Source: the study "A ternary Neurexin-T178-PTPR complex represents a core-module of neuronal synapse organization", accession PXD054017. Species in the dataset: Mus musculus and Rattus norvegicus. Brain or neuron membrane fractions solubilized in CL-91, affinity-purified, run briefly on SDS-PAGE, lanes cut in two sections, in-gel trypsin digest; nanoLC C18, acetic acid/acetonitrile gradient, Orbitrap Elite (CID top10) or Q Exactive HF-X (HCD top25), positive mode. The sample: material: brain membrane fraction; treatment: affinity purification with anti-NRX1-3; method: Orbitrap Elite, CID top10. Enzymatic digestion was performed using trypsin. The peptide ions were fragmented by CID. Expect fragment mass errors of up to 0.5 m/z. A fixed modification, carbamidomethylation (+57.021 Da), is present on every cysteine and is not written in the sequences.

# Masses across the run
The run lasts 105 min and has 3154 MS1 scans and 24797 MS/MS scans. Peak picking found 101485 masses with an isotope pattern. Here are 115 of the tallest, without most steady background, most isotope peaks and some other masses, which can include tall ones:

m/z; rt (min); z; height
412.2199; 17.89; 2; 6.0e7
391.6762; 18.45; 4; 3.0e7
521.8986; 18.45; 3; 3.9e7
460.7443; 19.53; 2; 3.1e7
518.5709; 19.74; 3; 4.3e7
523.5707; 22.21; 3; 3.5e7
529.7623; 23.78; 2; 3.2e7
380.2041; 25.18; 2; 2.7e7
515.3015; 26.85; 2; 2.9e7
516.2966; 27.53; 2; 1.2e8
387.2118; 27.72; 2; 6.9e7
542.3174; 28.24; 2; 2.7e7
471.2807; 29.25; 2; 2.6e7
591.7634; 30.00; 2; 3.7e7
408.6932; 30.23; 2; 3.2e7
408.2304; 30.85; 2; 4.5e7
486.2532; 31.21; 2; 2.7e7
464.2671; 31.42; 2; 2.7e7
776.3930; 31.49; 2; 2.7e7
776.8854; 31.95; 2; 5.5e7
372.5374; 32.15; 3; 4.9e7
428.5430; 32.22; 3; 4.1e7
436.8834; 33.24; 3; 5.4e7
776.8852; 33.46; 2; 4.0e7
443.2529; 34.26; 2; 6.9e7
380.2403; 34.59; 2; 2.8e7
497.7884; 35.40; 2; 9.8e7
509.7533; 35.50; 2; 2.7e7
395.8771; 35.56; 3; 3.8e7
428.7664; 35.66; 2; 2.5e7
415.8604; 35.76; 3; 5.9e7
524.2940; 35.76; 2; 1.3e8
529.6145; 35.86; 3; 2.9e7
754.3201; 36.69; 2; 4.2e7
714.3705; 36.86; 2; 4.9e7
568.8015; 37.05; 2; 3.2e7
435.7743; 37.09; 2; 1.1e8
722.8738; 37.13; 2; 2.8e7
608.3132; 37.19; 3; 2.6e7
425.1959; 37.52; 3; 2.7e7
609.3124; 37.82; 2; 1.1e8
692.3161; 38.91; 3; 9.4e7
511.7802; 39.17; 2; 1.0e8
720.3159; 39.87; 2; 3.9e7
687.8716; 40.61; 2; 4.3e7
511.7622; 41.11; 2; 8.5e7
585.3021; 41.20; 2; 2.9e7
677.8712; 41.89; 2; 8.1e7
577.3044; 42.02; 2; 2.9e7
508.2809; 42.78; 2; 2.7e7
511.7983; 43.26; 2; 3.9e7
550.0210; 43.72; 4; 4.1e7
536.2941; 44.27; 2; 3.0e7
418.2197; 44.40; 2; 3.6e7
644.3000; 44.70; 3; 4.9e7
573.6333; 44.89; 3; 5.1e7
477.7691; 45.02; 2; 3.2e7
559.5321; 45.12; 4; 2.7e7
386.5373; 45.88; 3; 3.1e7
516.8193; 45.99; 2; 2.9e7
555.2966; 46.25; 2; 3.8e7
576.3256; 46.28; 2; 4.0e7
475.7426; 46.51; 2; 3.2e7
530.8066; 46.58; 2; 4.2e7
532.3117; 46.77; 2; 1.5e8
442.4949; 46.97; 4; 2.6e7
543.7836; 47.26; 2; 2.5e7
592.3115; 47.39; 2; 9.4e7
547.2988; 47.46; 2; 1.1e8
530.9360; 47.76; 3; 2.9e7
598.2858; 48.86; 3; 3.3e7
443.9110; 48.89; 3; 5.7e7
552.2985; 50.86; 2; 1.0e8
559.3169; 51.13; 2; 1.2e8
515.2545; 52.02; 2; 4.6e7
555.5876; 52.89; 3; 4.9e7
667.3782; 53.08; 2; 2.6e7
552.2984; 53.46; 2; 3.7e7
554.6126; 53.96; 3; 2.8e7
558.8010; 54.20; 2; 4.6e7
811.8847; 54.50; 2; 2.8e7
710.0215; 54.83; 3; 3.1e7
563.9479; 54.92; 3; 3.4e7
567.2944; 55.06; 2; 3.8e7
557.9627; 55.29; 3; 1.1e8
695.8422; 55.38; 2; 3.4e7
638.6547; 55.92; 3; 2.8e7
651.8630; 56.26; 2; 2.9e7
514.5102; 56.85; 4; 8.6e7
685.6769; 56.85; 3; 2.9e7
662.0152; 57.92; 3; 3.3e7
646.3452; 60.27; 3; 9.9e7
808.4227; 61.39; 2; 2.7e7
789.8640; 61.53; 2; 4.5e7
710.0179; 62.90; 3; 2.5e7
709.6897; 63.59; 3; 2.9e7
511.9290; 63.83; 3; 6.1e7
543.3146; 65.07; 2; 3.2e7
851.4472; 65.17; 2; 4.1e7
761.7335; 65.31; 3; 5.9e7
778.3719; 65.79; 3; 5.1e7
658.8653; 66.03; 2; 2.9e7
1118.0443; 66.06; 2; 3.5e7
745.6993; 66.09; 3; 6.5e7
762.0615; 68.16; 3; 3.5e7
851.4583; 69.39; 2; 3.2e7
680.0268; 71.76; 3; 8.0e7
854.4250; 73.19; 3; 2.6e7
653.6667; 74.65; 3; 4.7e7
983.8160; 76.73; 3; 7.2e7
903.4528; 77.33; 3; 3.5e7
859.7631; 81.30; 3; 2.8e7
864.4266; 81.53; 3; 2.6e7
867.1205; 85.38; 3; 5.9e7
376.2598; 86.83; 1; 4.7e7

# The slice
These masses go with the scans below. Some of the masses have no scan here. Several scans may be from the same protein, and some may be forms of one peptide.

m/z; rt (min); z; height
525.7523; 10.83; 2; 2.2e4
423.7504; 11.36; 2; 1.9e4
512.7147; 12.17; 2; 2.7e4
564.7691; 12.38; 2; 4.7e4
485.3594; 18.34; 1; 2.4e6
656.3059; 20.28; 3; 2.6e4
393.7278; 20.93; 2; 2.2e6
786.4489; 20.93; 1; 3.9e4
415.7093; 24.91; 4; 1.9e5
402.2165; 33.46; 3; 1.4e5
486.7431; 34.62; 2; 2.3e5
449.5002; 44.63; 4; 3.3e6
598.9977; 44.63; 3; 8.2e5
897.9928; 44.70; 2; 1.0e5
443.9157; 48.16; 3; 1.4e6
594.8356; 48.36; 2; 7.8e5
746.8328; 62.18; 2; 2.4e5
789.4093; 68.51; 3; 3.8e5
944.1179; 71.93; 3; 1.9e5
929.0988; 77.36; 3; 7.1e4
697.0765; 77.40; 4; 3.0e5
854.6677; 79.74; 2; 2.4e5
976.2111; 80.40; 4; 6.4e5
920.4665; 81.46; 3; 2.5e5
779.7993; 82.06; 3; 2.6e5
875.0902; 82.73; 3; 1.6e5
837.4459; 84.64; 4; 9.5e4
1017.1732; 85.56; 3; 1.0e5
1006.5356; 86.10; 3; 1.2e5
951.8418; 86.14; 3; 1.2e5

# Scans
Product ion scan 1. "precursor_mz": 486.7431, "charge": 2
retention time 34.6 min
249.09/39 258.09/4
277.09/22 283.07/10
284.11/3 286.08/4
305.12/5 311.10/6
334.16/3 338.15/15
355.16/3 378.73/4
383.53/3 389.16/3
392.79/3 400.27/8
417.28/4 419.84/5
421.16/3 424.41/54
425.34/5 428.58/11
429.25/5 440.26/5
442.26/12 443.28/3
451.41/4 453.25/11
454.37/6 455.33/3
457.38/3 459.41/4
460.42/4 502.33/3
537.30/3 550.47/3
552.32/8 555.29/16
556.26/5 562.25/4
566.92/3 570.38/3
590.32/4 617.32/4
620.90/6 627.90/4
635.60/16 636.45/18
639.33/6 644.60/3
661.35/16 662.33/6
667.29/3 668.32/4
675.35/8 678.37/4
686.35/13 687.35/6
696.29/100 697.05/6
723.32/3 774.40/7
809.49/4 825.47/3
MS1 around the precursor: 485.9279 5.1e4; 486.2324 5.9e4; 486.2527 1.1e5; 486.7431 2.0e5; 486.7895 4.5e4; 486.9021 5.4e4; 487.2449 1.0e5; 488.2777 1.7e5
Likeliest peptide: YLGSVDYR, 95%
Interpreted peaks:
- y6, 696.29
- a2, 249.09
- b2, 277.09
- y2, 338.15
- y3, 453.25
- y4, 552.32
- y5, 639.33
- y6-H2O, 678.37
- b6-H2O, 617.32
- y7, 809.49
- b5-H2O, 502.33
- b4, 421.16
- b3, 334.16

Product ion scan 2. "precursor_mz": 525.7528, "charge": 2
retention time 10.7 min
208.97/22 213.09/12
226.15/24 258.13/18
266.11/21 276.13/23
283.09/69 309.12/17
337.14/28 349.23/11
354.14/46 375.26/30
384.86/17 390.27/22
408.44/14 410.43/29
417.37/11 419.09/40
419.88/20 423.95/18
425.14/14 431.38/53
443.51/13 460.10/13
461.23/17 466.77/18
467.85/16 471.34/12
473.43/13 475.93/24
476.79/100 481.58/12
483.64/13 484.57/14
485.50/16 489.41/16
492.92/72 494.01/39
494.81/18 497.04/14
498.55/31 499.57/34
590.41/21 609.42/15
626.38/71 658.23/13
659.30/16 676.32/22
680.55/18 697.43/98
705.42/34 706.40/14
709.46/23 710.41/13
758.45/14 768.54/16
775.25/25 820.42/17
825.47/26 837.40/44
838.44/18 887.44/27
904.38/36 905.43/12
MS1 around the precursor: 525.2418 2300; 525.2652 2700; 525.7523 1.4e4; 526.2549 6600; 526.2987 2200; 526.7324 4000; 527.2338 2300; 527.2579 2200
Likeliest peptide: (-17.03)-QNGAANHVEK, 99%
Interpreted peaks:
- y6, 697.43
- y5, 626.38
- b3, 283.09
- b4, 354.14
- b9, 904.38
- y3, 375.26
- b4-NH3, 337.14
- y8, 825.47
- b2, 226.15
- y2, 276.13
- b7, 676.32
- b2-NH3, 208.97
- b3-NH3, 266.11
- y2-H2O, 258.13
- y7 2+, 384.86
- y7, 768.54
- b7-NH3, 659.30
- b7-H2O, 658.23
- b9 M+1, 905.43
- y6 2+, 349.23

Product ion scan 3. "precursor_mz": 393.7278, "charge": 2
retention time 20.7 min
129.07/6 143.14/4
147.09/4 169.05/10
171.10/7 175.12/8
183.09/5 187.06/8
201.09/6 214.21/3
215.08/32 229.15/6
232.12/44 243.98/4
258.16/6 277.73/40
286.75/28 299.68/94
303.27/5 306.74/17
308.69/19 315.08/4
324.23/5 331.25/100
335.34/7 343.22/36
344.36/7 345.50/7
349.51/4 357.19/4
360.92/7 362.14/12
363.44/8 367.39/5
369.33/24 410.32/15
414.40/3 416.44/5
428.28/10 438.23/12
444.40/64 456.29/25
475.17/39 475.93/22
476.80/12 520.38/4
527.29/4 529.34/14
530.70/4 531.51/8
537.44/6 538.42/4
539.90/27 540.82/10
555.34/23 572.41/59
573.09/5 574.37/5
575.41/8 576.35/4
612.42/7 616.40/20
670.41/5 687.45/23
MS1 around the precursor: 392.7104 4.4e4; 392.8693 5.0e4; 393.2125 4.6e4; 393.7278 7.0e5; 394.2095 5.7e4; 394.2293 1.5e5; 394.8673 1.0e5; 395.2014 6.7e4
Likeliest peptide: VDQIVGR, 99%
Interpreted peaks:
- y3, 331.25
- y4, 444.40
- y5, 572.41
- y2, 232.12
- b3, 343.22
- b2, 215.08
- y5 2+, 286.75
- b4, 456.29
- b5, 555.34
- y6, 687.45
- b4-H2O, 438.23
- a4, 428.28
- y1, 175.12
- a2, 187.06
- b6, 612.42
- b5-H2O, 537.44
- y6-NH3, 670.41
- y2-H2O, 214.21

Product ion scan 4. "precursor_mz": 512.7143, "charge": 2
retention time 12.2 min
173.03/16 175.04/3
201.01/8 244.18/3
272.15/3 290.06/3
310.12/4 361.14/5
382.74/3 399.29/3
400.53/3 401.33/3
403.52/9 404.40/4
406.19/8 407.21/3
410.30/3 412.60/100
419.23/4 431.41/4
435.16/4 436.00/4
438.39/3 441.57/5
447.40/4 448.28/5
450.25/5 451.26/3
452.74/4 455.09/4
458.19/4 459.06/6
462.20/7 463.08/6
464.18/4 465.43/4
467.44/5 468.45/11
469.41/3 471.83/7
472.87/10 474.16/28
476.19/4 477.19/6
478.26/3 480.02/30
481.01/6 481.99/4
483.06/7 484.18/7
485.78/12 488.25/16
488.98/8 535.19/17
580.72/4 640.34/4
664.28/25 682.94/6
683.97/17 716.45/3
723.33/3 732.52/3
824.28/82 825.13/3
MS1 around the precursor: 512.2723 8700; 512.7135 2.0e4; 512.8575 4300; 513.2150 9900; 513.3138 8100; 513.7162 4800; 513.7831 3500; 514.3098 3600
Likeliest peptide: TVCEECAR, 99%
Interpreted peaks:
- y6 2+, 412.60
- y6, 824.28
- y5, 664.28
- y4, 535.19
- a2, 173.03
- y3, 406.19
- b2, 201.01
- b3, 361.14
- y6 M+1, 825.13
- y3 M+1, 407.21
- y1, 175.04

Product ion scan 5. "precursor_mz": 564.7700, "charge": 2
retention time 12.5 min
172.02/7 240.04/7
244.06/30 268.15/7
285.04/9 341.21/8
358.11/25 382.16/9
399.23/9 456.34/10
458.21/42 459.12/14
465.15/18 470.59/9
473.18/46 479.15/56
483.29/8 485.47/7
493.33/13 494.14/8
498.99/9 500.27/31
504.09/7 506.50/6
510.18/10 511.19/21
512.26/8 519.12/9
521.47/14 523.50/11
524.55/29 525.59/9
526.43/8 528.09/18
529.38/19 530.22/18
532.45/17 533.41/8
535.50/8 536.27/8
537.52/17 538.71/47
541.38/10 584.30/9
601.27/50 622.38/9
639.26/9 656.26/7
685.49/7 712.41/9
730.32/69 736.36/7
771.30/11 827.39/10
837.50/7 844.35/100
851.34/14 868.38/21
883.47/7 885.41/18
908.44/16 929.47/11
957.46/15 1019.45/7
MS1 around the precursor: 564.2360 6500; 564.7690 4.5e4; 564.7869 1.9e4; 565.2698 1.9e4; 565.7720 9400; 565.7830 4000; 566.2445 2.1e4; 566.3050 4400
Likeliest peptide: GNLNEQDNPK, 99%
Interpreted peaks:
- y7, 844.35
- y6, 730.32
- y8 2+, 479.15
- y5, 601.27
- y4, 473.18
- y2, 244.06
- y3, 358.11
- b8-NH3, 868.38
- b5-NH3, 511.19
- b8, 885.41
- b5, 528.09
- y8, 957.46
- b7, 771.30
- b5-H2O, 510.18
- b3, 285.04
- b6-NH3, 639.26
- b4-NH3, 382.16
- b4, 399.23
- b5-NH3 M+1, 512.26
- b2, 172.02
- b3-NH3, 268.15
- b6, 656.26

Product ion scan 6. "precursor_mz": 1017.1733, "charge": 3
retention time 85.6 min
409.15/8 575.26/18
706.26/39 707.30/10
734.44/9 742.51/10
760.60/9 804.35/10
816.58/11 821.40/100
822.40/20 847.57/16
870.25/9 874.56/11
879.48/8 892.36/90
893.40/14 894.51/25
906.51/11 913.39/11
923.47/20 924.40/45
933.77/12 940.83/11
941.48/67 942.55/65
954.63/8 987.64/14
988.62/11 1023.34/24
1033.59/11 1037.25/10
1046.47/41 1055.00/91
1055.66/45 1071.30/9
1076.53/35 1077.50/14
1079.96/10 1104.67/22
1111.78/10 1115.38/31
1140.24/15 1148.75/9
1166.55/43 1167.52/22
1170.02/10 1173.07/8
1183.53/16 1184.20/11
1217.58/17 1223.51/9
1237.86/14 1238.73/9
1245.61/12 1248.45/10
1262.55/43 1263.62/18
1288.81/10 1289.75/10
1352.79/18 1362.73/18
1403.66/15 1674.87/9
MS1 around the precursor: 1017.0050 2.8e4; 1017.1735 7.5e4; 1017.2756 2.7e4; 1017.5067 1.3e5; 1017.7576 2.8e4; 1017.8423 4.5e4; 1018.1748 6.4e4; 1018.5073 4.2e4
Likeliest peptide: NFFFQSGLPQPVLAQIWALADMNNDGR, 99%
Interpreted peaks:
- y7, 821.40
- y19 2+, 1055.00
- y8, 892.36
- b8, 941.48
- b8-NH3, 924.40
- b10, 1166.55
- y11, 1262.55
- y6, 706.26
- y10, 1076.53
- b20 2+, 1115.38
- b18 2+, 1023.34
- b10 M+1, 1167.52
- y7 M+1, 822.40
- b8-H2O, 923.47
- b12, 1362.73
- y5, 575.26
- y22 2+, 1183.53
- y21 2+, 1140.24
- y8 M+1, 893.40
- b17 2+, 987.64
- y10 M+1, 1077.50
- b11-H2O or y11-NH3, 1245.61
- y6 M+1, 707.30
- y20 2+, 1111.78
- b15, 1674.87
- b21 2+, 1173.07
- b3, 409.15

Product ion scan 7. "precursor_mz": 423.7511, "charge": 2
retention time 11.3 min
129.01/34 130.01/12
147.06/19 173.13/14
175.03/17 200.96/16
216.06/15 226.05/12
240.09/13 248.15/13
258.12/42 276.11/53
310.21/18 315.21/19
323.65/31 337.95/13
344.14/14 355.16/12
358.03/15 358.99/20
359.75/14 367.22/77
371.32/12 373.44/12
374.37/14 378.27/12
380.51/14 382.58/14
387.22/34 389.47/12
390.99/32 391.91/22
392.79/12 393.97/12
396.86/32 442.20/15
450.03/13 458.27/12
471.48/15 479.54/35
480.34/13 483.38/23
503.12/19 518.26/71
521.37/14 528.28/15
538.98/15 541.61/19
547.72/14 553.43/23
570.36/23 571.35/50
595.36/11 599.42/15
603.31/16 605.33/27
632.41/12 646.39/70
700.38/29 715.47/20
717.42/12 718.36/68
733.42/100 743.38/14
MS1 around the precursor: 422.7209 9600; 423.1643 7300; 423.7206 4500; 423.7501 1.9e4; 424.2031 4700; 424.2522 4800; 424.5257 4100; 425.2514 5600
Likeliest peptide: ISKLEEK, 85%
Interpreted peaks:
- y6, 733.42
- y6 2+, 367.22
- y4, 518.26
- y5, 646.39
- y2, 276.11
- b5, 571.35
- y1-H2O, 129.01
- y5 2+, 323.65
- b6, 700.38
- y1, 147.06
- b4, 442.20
- a2, 173.13

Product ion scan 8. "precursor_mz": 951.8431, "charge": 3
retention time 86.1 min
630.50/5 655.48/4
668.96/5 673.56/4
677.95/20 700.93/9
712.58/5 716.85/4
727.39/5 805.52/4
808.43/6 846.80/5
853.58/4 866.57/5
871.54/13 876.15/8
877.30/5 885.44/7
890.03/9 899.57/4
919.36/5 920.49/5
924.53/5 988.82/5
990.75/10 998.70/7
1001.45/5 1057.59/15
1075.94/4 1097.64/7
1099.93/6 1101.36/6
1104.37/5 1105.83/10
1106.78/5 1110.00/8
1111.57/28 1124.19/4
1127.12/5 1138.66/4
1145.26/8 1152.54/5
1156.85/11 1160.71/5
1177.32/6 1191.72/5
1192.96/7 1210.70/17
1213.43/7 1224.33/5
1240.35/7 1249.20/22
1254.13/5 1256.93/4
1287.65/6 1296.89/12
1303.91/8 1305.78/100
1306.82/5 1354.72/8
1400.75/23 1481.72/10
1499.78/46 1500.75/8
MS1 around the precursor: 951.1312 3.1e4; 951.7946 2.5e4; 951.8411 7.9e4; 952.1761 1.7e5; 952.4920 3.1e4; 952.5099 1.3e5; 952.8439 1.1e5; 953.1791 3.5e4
Likeliest peptide: SLGLTGYDFFWIVPSLVSGNTELIPK, 90%
Interpreted peaks:
- b24 2+, 1305.78
- b13, 1499.78
- b12, 1400.75
- b23 2+, 1249.20
- y13 2+, 677.95
- y10, 1057.59
- y8, 871.54
- b24-H2O 2+, 1296.89
- b13-H2O, 1481.72
- b16-H2O 2+, 890.03
- b12 2+, 700.93
- b13 M+1, 1500.75
- b11, 1287.65
- y21 2+, 1191.72
- y14 2+, 727.39
- y8-H2O, 853.58

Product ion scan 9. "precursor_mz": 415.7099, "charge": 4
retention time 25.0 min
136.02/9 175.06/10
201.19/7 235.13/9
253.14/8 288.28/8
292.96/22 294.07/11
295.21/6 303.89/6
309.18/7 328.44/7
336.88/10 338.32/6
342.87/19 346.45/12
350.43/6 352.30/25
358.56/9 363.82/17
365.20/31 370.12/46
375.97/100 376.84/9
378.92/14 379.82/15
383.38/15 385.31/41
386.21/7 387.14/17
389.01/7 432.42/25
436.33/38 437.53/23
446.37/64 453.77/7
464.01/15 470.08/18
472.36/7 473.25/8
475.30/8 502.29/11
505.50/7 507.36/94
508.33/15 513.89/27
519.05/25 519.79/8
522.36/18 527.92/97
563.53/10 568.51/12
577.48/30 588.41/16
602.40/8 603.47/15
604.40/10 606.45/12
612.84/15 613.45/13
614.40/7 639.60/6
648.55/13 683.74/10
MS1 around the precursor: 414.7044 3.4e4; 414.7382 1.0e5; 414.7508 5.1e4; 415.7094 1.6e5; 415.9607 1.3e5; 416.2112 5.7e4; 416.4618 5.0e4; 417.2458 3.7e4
Likeliest peptide: DHLNHHHYVAAAFK, 99%
Interpreted peaks:
- b8 2+, 527.92
- y5, 507.36
- b7 2+, 446.37
- y7 2+, 385.31
- y4, 436.33
- y3, 365.20
- b9 2+, 577.48
- y9 2+, 522.36
- y6-H2O, 588.41
- y5 M+1, 508.33
- b10 2+, 612.84
- y6, 606.45
- imm Y, 136.02
- b2-H2O, 235.13
- b2, 253.14
- b5 2+, 309.18
- y8 2+, 453.77
- a3, 338.32
- y6 2+, 303.89

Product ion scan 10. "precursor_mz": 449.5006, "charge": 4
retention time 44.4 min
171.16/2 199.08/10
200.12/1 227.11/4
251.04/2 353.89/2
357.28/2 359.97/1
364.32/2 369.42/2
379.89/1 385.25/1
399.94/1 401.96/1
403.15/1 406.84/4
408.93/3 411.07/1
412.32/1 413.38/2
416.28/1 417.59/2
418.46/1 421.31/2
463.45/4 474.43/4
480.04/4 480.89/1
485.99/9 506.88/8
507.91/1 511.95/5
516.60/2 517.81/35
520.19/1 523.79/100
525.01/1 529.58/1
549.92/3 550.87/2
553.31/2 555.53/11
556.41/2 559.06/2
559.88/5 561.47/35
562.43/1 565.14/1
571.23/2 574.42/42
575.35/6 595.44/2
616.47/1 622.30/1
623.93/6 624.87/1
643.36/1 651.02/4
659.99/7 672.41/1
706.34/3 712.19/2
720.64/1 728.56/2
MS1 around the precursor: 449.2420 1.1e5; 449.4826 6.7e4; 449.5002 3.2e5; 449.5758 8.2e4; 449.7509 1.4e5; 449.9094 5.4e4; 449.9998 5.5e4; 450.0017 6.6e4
Likeliest peptide: LLLHENQLQWVHHK, 90%
Interpreted peaks:
- y12 3+, 523.79
- y13 3+, 561.47
- y13-H2O 3+, 555.53
- a2, 199.08
- y11 3+, 485.99
- y10 2+, 659.99
- y7 2+, 474.43
- b2, 227.11
- y5, 706.34
- y11 2+, 728.56
- y3, 421.31
- y9 2+, 595.44

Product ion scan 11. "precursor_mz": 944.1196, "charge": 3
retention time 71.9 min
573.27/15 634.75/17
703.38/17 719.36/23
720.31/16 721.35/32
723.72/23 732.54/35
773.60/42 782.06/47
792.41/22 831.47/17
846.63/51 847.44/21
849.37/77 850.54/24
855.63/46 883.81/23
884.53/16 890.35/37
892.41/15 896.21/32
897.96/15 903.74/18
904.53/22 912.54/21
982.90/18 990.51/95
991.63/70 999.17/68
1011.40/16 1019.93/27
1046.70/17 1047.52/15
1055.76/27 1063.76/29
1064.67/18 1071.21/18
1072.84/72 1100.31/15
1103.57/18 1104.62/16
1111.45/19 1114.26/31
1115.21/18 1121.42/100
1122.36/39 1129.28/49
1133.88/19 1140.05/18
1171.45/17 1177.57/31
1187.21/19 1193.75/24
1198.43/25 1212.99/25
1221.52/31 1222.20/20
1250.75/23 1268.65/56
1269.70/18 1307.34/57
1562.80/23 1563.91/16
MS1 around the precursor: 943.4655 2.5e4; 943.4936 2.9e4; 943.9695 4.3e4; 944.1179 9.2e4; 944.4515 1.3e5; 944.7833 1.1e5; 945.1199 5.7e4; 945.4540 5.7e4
Likeliest peptide: unassigned

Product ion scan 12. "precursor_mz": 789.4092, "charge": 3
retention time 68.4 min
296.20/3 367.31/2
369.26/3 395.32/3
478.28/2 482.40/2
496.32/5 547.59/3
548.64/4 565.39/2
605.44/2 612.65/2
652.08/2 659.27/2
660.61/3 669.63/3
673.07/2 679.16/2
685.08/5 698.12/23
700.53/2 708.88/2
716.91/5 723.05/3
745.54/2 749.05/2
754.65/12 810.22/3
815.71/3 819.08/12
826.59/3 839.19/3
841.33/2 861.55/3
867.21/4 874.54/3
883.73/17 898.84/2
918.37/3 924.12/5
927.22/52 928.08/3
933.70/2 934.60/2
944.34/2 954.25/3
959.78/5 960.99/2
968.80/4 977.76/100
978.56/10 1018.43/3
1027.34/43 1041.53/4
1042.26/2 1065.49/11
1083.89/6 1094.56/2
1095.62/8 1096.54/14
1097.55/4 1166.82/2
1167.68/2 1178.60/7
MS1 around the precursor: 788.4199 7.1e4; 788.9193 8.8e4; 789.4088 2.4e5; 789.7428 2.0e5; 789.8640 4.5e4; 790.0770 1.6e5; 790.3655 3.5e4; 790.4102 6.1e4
Likeliest peptide: EAIVTSEELGQDLEHVEVLQK, 99%
Interpreted peaks:
- y17 2+, 977.76
- y16 2+, 927.22
- y18 2+, 1027.34
- y12 2+, 698.12
- y15 2+, 883.73
- y13 2+, 754.65
- y14 2+, 819.08
- b5-H2O, 496.32
- b15 2+, 826.59
- b4-H2O, 395.32
- b3-H2O, 296.20
- y11 2+, 669.63
- y10 2+, 605.44

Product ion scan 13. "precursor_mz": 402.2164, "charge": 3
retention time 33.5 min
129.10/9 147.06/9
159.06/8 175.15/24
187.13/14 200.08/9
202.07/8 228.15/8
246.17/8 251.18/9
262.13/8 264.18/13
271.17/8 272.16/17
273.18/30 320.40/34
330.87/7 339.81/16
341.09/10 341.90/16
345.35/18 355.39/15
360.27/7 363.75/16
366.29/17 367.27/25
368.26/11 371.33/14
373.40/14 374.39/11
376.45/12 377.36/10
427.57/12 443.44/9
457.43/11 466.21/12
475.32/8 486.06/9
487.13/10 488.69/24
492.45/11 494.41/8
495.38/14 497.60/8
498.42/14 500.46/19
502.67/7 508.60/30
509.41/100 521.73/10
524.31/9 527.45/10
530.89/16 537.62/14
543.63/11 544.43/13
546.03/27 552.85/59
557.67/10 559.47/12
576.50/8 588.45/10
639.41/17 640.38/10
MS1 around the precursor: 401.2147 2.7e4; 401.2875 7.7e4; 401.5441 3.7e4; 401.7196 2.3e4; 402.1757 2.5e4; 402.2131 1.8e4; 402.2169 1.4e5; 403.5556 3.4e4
Likeliest peptide: SGEEKFPGVVR, 35%
Interpreted peaks:
- y1, 175.15
- b6 2+, 339.81
- y9 2+, 530.89
- y3 or y10 3+, 373.40
- y5 2+, 264.18
- b9 2+ or y8 2+, 466.21
- y10 2+, 559.47
- y5, 527.45
- a3, 246.17
- b4 2+, 202.07
- b6-H2O 2+, 330.87

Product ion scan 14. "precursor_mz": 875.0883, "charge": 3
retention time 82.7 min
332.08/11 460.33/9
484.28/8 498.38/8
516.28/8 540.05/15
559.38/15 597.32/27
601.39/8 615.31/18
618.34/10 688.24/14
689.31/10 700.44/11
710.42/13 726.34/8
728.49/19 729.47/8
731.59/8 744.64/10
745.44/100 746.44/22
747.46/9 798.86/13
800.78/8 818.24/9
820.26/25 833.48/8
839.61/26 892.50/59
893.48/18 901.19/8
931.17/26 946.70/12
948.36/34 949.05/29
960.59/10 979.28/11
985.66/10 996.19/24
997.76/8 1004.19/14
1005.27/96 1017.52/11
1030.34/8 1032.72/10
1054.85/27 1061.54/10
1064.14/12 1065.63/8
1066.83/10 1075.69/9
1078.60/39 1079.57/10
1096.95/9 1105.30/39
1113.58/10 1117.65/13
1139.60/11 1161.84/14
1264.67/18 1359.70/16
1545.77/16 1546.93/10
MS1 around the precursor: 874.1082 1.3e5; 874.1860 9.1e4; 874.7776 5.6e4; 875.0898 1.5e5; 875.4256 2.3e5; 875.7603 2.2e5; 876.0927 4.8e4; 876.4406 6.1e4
Likeliest peptide: SDVITVLEQQDMWWFGEVQGQK, 99%
Interpreted peaks:
- y7, 745.44
- y16 2+, 1005.27
- y8, 892.50
- y9, 1078.60
- y18 2+, 1105.30
- y15 2+, 948.36
- y17 2+, 1054.85
- b6-H2O, 597.32
- b15-H2O 2+, 931.17
- y13 2+, 820.26
- y16-H2O 2+, 996.19
- y7 M+1, 746.44
- b7, 728.49
- y10, 1264.67
- y8 M+1, 893.48
- b12, 1359.70
- b13, 1545.77
- y9 2+, 540.05
- y5, 559.38
- y19 2+, 1161.84
- b7-H2O, 710.42
- a7, 700.44
- y9 M+1, 1079.57
- b9, 985.66
- y9-NH3, 1061.54
- b13 M+1, 1546.93
- b10, 1113.58
- y4, 460.33
- b5-H2O, 498.38
- b7 M+1, 729.47
- b5, 516.28

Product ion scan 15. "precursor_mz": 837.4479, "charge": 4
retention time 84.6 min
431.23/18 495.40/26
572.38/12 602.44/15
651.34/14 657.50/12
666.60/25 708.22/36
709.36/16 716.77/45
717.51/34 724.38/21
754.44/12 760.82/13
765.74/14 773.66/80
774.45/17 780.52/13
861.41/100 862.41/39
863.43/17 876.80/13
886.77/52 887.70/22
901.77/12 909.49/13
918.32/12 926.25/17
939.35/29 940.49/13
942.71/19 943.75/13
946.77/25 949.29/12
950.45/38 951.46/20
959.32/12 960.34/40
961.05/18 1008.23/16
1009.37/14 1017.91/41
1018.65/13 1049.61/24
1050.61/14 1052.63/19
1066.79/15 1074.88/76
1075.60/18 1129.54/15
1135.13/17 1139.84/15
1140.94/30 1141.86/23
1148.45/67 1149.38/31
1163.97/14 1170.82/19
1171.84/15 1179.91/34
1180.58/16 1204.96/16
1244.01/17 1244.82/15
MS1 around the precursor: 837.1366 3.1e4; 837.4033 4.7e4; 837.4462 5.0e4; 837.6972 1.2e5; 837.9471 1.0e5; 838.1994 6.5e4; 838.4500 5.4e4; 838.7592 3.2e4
Likeliest peptide: SNKELYGFLFNDFLLLTQITKPLGSSGTDK, 99%
Interpreted peaks:
- y9, 861.41
- y15 2+, 773.66
- y20 2+, 1074.88
- y21 2+, 1148.45
- y17 2+, 886.77
- y20 3+ or y14 2+, 716.77
- y19 2+, 1017.91
- y18 2+, 960.34
- y9 M+1, 862.41
- b20 2+, 1179.91
- b8, 939.35
- y10 2+, 495.40
- y13 2+, 666.60
- b9, 1052.63
- y9 2+ or a4, 431.23
- b21 2+, 1244.01
- y22 2+, 1204.96
- y12 2+, 602.44
- y7, 651.34
- b8 M+1, 940.49
- b15 2+, 901.77
- b11 2+, 657.50
- b5, 572.38

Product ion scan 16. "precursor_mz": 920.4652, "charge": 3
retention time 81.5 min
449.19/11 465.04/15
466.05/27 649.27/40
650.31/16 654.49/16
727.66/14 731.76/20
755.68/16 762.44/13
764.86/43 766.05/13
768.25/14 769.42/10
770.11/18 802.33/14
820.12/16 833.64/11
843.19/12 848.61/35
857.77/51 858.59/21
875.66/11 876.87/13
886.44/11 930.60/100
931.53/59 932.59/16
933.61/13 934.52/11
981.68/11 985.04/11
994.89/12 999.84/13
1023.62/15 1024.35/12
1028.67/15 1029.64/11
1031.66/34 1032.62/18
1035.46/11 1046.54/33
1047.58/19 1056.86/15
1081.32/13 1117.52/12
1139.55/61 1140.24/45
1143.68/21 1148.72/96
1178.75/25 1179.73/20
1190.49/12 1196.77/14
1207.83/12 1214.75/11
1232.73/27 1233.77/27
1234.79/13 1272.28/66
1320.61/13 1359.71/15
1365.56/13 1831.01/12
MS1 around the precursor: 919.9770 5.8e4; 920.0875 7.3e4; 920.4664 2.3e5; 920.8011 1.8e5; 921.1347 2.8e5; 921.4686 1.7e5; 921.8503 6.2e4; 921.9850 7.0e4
Likeliest peptide: TSYLPEEILWGYEFTPAISLSASGK, 99%
Interpreted peaks:
- y10, 930.60
- y10 M+1, 931.53
- y16 2+, 857.77
- y15 2+, 764.86
- y7, 649.27
- y16-H2O 2+, 848.61
- y11, 1031.66
- b9, 1046.54
- b10, 1232.73
- y10 2+, 466.05
- y12, 1178.75
- y12 M+1, 1179.73
- b9 M+1, 1047.58
- y11 M+1, 1032.62
- y7 M+1, 650.31
- y13 2+, 654.49
- b9-H2O, 1028.67
- b7-H2O, 802.33
- y8, 762.44
- b17 2+, 999.84
- y9, 833.64
- b10-H2O, 1214.75
- y19 2+, 1035.46
- y5, 449.19
- b9-H2O M+1, 1029.64

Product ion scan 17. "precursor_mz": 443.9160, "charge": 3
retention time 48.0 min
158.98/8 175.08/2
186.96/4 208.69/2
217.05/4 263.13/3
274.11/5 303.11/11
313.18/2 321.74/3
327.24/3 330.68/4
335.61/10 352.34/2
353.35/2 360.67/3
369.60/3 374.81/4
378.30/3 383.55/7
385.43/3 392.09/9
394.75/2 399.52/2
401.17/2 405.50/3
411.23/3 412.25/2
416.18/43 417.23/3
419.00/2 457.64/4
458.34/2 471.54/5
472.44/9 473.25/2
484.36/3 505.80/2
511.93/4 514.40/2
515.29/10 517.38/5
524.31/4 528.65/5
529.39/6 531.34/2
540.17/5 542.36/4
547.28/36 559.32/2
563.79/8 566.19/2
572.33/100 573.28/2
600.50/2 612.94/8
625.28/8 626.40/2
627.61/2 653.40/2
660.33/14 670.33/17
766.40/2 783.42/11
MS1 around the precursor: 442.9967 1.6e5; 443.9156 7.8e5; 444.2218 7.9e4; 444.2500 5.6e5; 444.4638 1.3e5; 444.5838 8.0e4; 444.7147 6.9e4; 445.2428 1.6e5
Likeliest peptide: DANKLQIMLQR, 75% / EGNKLQIMLQR, 15%
Another sequence also explains some of the peaks.
Interpreted peaks for the first candidate:
- y9 2+, 572.33
- y3, 416.18
- y4, 547.28
- b6, 670.33
- y5, 660.33
- b7, 783.42
- y2, 303.11
- y8 2+, 515.29
- b6 2+, 335.61
- b7 2+, 392.09
- y9-NH3 2+ or y9-H2O 2+, 563.79
- a2, 158.98
- y4 2+, 274.11
- b2, 186.96
- b5, 542.36
- y5 2+, 330.68
- y3 M+1, 417.23
- b7-NH3, 766.40
- b9 2+, 514.40

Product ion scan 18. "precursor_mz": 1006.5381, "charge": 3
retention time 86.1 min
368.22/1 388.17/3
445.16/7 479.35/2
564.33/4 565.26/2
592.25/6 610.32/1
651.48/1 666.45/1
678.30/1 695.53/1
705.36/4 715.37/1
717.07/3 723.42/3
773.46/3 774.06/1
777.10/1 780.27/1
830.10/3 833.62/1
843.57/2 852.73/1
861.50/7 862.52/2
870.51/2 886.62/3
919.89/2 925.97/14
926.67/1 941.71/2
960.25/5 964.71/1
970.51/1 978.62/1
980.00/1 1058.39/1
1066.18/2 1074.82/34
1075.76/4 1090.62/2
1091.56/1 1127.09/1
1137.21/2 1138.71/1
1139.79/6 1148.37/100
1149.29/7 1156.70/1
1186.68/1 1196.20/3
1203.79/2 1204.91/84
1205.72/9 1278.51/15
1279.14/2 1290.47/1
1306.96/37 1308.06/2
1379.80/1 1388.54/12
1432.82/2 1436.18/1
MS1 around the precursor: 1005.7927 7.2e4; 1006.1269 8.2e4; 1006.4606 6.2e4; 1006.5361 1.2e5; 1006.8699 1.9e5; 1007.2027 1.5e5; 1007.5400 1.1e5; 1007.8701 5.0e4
Relative to scan 15, this peptide measures about 329.17 Da lighter. Recurring here: scan 15's y9, y15 2+, y17 2+, y18 2+, y20 2+, y21 2+ and y22 2+. Moved by the same mass: scan 15's b9 to 723.42 (b6 here).
Likeliest peptide: ELYGFLFNDFLLLTQITKPLGSSGTDK, 99%
Interpreted peaks:
- y21 2+, 1148.37
- y22 2+, 1204.91
- y24 2+, 1306.96
- y20 2+, 1074.82
- y23 2+, 1278.51
- y25 3+, 925.97
- y25 2+, 1388.54
- y9, 861.50
- b4-H2O, 445.16
- b5-H2O, 592.25
- y18 2+, 960.25
- b6-H2O, 705.36
- y17 2+, 886.62
- y16 2+, 830.10
- b3-H2O, 388.17
- b6, 723.42
- y15 2+, 773.46
- y11, 1090.62
- b7, 870.51
- y9 M+1, 862.52
- y11 M+1, 1091.56

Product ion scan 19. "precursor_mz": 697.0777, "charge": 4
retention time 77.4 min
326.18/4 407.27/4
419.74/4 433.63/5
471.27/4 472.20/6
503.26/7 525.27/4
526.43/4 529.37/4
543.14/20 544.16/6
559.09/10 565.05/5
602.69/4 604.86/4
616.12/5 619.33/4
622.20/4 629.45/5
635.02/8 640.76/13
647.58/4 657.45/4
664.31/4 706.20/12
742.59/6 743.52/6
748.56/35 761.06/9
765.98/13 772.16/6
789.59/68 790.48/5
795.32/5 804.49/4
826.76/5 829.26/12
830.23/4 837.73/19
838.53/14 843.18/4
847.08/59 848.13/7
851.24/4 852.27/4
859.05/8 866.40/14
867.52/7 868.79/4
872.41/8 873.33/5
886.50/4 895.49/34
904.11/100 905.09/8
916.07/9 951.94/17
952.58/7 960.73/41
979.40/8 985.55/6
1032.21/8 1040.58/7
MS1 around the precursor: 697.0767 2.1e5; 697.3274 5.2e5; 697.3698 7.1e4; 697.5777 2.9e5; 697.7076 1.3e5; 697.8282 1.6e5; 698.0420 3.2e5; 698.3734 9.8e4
Likeliest peptide: DKDLAYCLNDGECFVIETLTGSHK, 99%
Interpreted peaks:
- y16 2+, 904.11
- y14 2+, 789.59
- y15 2+, 847.08
- y17 2+, 960.73
- y19 3+, 748.56
- b5, 543.14
- y17-NH3 2+ or y17-H2O 2+, 951.94
- b7, 866.40
- y17 3+, 640.76
- b6, 706.20
- y13 2+, 761.06
- y8, 872.41
- b8, 979.40
- b7 M+1, 867.52
- y18 2+, 1040.58
- b5 M+1, 544.16
- b4, 472.20
- y9, 985.55
- y8 M+1, 873.33
- y5, 529.37

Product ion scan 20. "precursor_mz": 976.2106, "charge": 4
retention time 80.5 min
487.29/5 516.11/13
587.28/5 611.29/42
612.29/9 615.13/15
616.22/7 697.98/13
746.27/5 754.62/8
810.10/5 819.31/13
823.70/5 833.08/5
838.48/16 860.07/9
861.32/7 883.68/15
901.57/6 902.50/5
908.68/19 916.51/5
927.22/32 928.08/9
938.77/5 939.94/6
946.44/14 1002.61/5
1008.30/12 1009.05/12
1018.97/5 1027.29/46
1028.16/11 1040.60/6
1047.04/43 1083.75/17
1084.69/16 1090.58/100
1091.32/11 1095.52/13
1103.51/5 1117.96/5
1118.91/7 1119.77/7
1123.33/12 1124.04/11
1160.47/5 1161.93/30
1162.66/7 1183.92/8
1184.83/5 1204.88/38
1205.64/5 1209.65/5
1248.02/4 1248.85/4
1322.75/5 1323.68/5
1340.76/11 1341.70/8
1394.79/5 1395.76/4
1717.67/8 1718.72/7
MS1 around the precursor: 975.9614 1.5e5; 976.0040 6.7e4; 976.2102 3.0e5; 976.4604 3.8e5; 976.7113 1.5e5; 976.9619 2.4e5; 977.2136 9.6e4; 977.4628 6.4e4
Likeliest peptide: ECEDVMDWINDKEAIVTSEELGQDLEHVEVLQK at M+1, 80%
Interpreted peaks:
- y28 3+, 1090.58
- y18 2+, 1027.29
- y31 3+, 1204.88
- y16 2+, 927.22
- y30 3+, 1161.93
- y24 3+, 908.68
- y19 2+, 1083.75
- b5-H2O, 615.13
- y15 2+, 883.68
- y25 3+, 946.44
- y14 2+, 819.31
- b4-H2O, 516.11
- y12 2+, 697.98
- y29 3+, 1123.33
- y26 3+, 1008.30
- b19-H2O 2+, 1124.04
- y13 2+, 754.62
- b14-H2O, 1717.67
- y21 2+, 1183.92
- b6-H2O, 746.27
- b9-H2O, 1160.47
- b13 2+, 833.08
- y10, 1209.65
- y4, 487.29
- y12, 1394.79
- y12 M+1, 1395.76

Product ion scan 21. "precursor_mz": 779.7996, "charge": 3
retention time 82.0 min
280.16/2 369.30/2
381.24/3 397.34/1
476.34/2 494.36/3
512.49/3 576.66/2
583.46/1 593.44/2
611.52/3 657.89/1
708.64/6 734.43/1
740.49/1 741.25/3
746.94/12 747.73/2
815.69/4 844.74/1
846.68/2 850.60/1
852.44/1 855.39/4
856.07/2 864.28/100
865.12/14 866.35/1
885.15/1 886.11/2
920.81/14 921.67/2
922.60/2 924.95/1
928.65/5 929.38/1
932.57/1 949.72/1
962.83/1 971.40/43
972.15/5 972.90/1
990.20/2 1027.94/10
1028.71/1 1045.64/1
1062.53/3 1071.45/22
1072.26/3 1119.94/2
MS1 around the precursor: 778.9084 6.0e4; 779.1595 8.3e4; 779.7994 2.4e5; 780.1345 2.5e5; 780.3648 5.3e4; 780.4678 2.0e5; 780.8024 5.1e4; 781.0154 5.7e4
Likeliest peptide: VPSITLPPTFRPLLTIIETTK, 90%
Interpreted peaks:
- y15 2+, 864.28
- y17 2+, 971.40
- y19 2+, 1071.45
- y16 2+, 920.81
- y20 3+, 746.94
- y18 2+, 1027.94
- y14 2+, 815.69
- b6, 611.52
- y15 3+, 576.66

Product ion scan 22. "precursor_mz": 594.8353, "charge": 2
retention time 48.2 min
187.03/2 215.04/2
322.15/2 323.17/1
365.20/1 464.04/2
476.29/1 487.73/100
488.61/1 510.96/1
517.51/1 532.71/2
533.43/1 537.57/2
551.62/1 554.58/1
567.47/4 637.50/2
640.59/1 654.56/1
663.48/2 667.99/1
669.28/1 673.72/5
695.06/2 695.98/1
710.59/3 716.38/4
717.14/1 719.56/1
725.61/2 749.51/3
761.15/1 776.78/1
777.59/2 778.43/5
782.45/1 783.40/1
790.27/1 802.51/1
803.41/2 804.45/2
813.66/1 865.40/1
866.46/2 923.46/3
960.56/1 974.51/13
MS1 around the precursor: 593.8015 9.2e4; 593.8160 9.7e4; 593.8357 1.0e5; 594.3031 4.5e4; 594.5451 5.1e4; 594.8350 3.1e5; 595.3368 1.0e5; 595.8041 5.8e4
Likeliest peptide: TLPVDQAVFAK, 99%
Interpreted peaks:
- y9 2+, 487.73
- y9, 974.51
- y7, 778.43
- y4, 464.04
- a2, 187.03

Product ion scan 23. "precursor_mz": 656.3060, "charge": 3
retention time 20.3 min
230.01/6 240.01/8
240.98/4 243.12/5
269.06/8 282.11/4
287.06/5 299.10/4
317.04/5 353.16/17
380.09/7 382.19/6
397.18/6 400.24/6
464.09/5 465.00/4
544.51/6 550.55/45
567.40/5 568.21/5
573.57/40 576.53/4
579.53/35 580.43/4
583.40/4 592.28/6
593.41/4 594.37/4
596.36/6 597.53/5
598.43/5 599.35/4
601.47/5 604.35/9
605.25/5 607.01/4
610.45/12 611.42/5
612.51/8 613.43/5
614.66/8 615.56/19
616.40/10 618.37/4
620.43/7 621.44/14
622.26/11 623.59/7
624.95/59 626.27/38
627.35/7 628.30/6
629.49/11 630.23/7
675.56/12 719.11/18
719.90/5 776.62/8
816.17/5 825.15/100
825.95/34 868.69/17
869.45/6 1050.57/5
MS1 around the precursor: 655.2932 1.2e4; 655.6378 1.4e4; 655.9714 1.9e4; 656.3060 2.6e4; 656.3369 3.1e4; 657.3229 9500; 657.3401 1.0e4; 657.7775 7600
Likeliest peptide: DNSPDSTPSHPSQATPAQK at M+2, 99%
Interpreted peaks:
- y16 2+, 825.15
- y12 2+, 624.95
- y16 3+, 550.55
- y17 3+, 579.53
- y6, 615.56
- y14 2+, 719.11
- y17 2+, 868.69
- y13 2+, 675.56
- y6 M+1, 616.40
- y15 2+, 776.62
- b4-NH3, 397.18
- b2, 230.01
- b3, 317.04
- y11 2+, 576.53

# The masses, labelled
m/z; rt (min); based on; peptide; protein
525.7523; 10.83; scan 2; (-17.03)-QNGAANHVEK; Slc24a2
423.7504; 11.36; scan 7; ISKLEEK; -
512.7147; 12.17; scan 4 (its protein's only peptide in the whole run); TVCEECAR; Mib2 (rests on one peptide)
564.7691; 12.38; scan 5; GNLNEQDNPK; Ankrd12
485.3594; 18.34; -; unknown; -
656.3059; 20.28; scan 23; DNSPDSTPSHPSQATPAQK at M+2; Ankrd12
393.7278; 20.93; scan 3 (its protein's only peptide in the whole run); VDQIVGR; Kcnq2 (or a close relative) (rests on one peptide)
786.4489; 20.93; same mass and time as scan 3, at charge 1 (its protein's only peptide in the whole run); VDQIVGR; Kcnq2 (or a close relative) (rests on one peptide)
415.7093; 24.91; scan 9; DHLNHHHYVAAAFK; Lrrc4b
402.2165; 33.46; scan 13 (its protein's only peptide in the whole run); SGEEKFPGVVR (only a guess); Cyld, if the peptide is right (rests on one peptide)
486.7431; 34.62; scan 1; YLGSVDYR; Pacs2
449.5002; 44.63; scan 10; LLLHENQLQWVHHK; Rtn4rl1
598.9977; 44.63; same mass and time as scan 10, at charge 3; LLLHENQLQWVHHK; Rtn4rl1
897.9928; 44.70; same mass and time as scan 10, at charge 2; LLLHENQLQWVHHK; Rtn4rl1
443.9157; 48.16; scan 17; DANKLQIMLQR (uncertain); -
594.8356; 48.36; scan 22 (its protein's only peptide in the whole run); TLPVDQAVFAK; Ptprd (rests on one peptide)
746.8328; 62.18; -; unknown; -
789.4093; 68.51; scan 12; EAIVTSEELGQDLEHVEVLQK; Sptan1
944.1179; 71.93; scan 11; unknown; -
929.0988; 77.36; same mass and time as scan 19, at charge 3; DKDLAYCLNDGECFVIETLTGSHK; Nrg3
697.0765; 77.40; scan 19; DKDLAYCLNDGECFVIETLTGSHK; Nrg3
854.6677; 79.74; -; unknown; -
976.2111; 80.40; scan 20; ECEDVMDWINDKEAIVTSEELGQDLEHVEVLQK at M+1 (uncertain); Sptan1, if the peptide is right
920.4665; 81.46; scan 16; TSYLPEEILWGYEFTPAISLSASGK; Kcnj10
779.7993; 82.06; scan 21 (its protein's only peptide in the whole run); VPSITLPPTFRPLLTIIETTK; Nrxn3 (rests on one peptide)
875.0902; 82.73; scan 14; SDVITVLEQQDMWWFGEVQGQK; Itsn1
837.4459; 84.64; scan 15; SNKELYGFLFNDFLLLTQITKPLGSSGTDK; Itsn1
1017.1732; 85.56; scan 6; NFFFQSGLPQPVLAQIWALADMNNDGR; Itsn1
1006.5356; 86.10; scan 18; ELYGFLFNDFLLLTQITKPLGSSGTDK; Itsn1
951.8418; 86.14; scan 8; SLGLTGYDFFWIVPSLVSGNTELIPK; Grin2a

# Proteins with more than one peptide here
- Scans 5 and 23: 2 peptides of Ankyrin repeat domain 12 (Ankrd12, G5E893). These scans cover residues 147-165 and 1641-1650 of its 2041 residues.
- Scans 6, 14, 15 and 18: 4 peptides of Intersectin-1 (Itsn1, Q9Z0R4). These scans cover residues 46-72, 930-951 and 1467-1496 of its 1714 residues.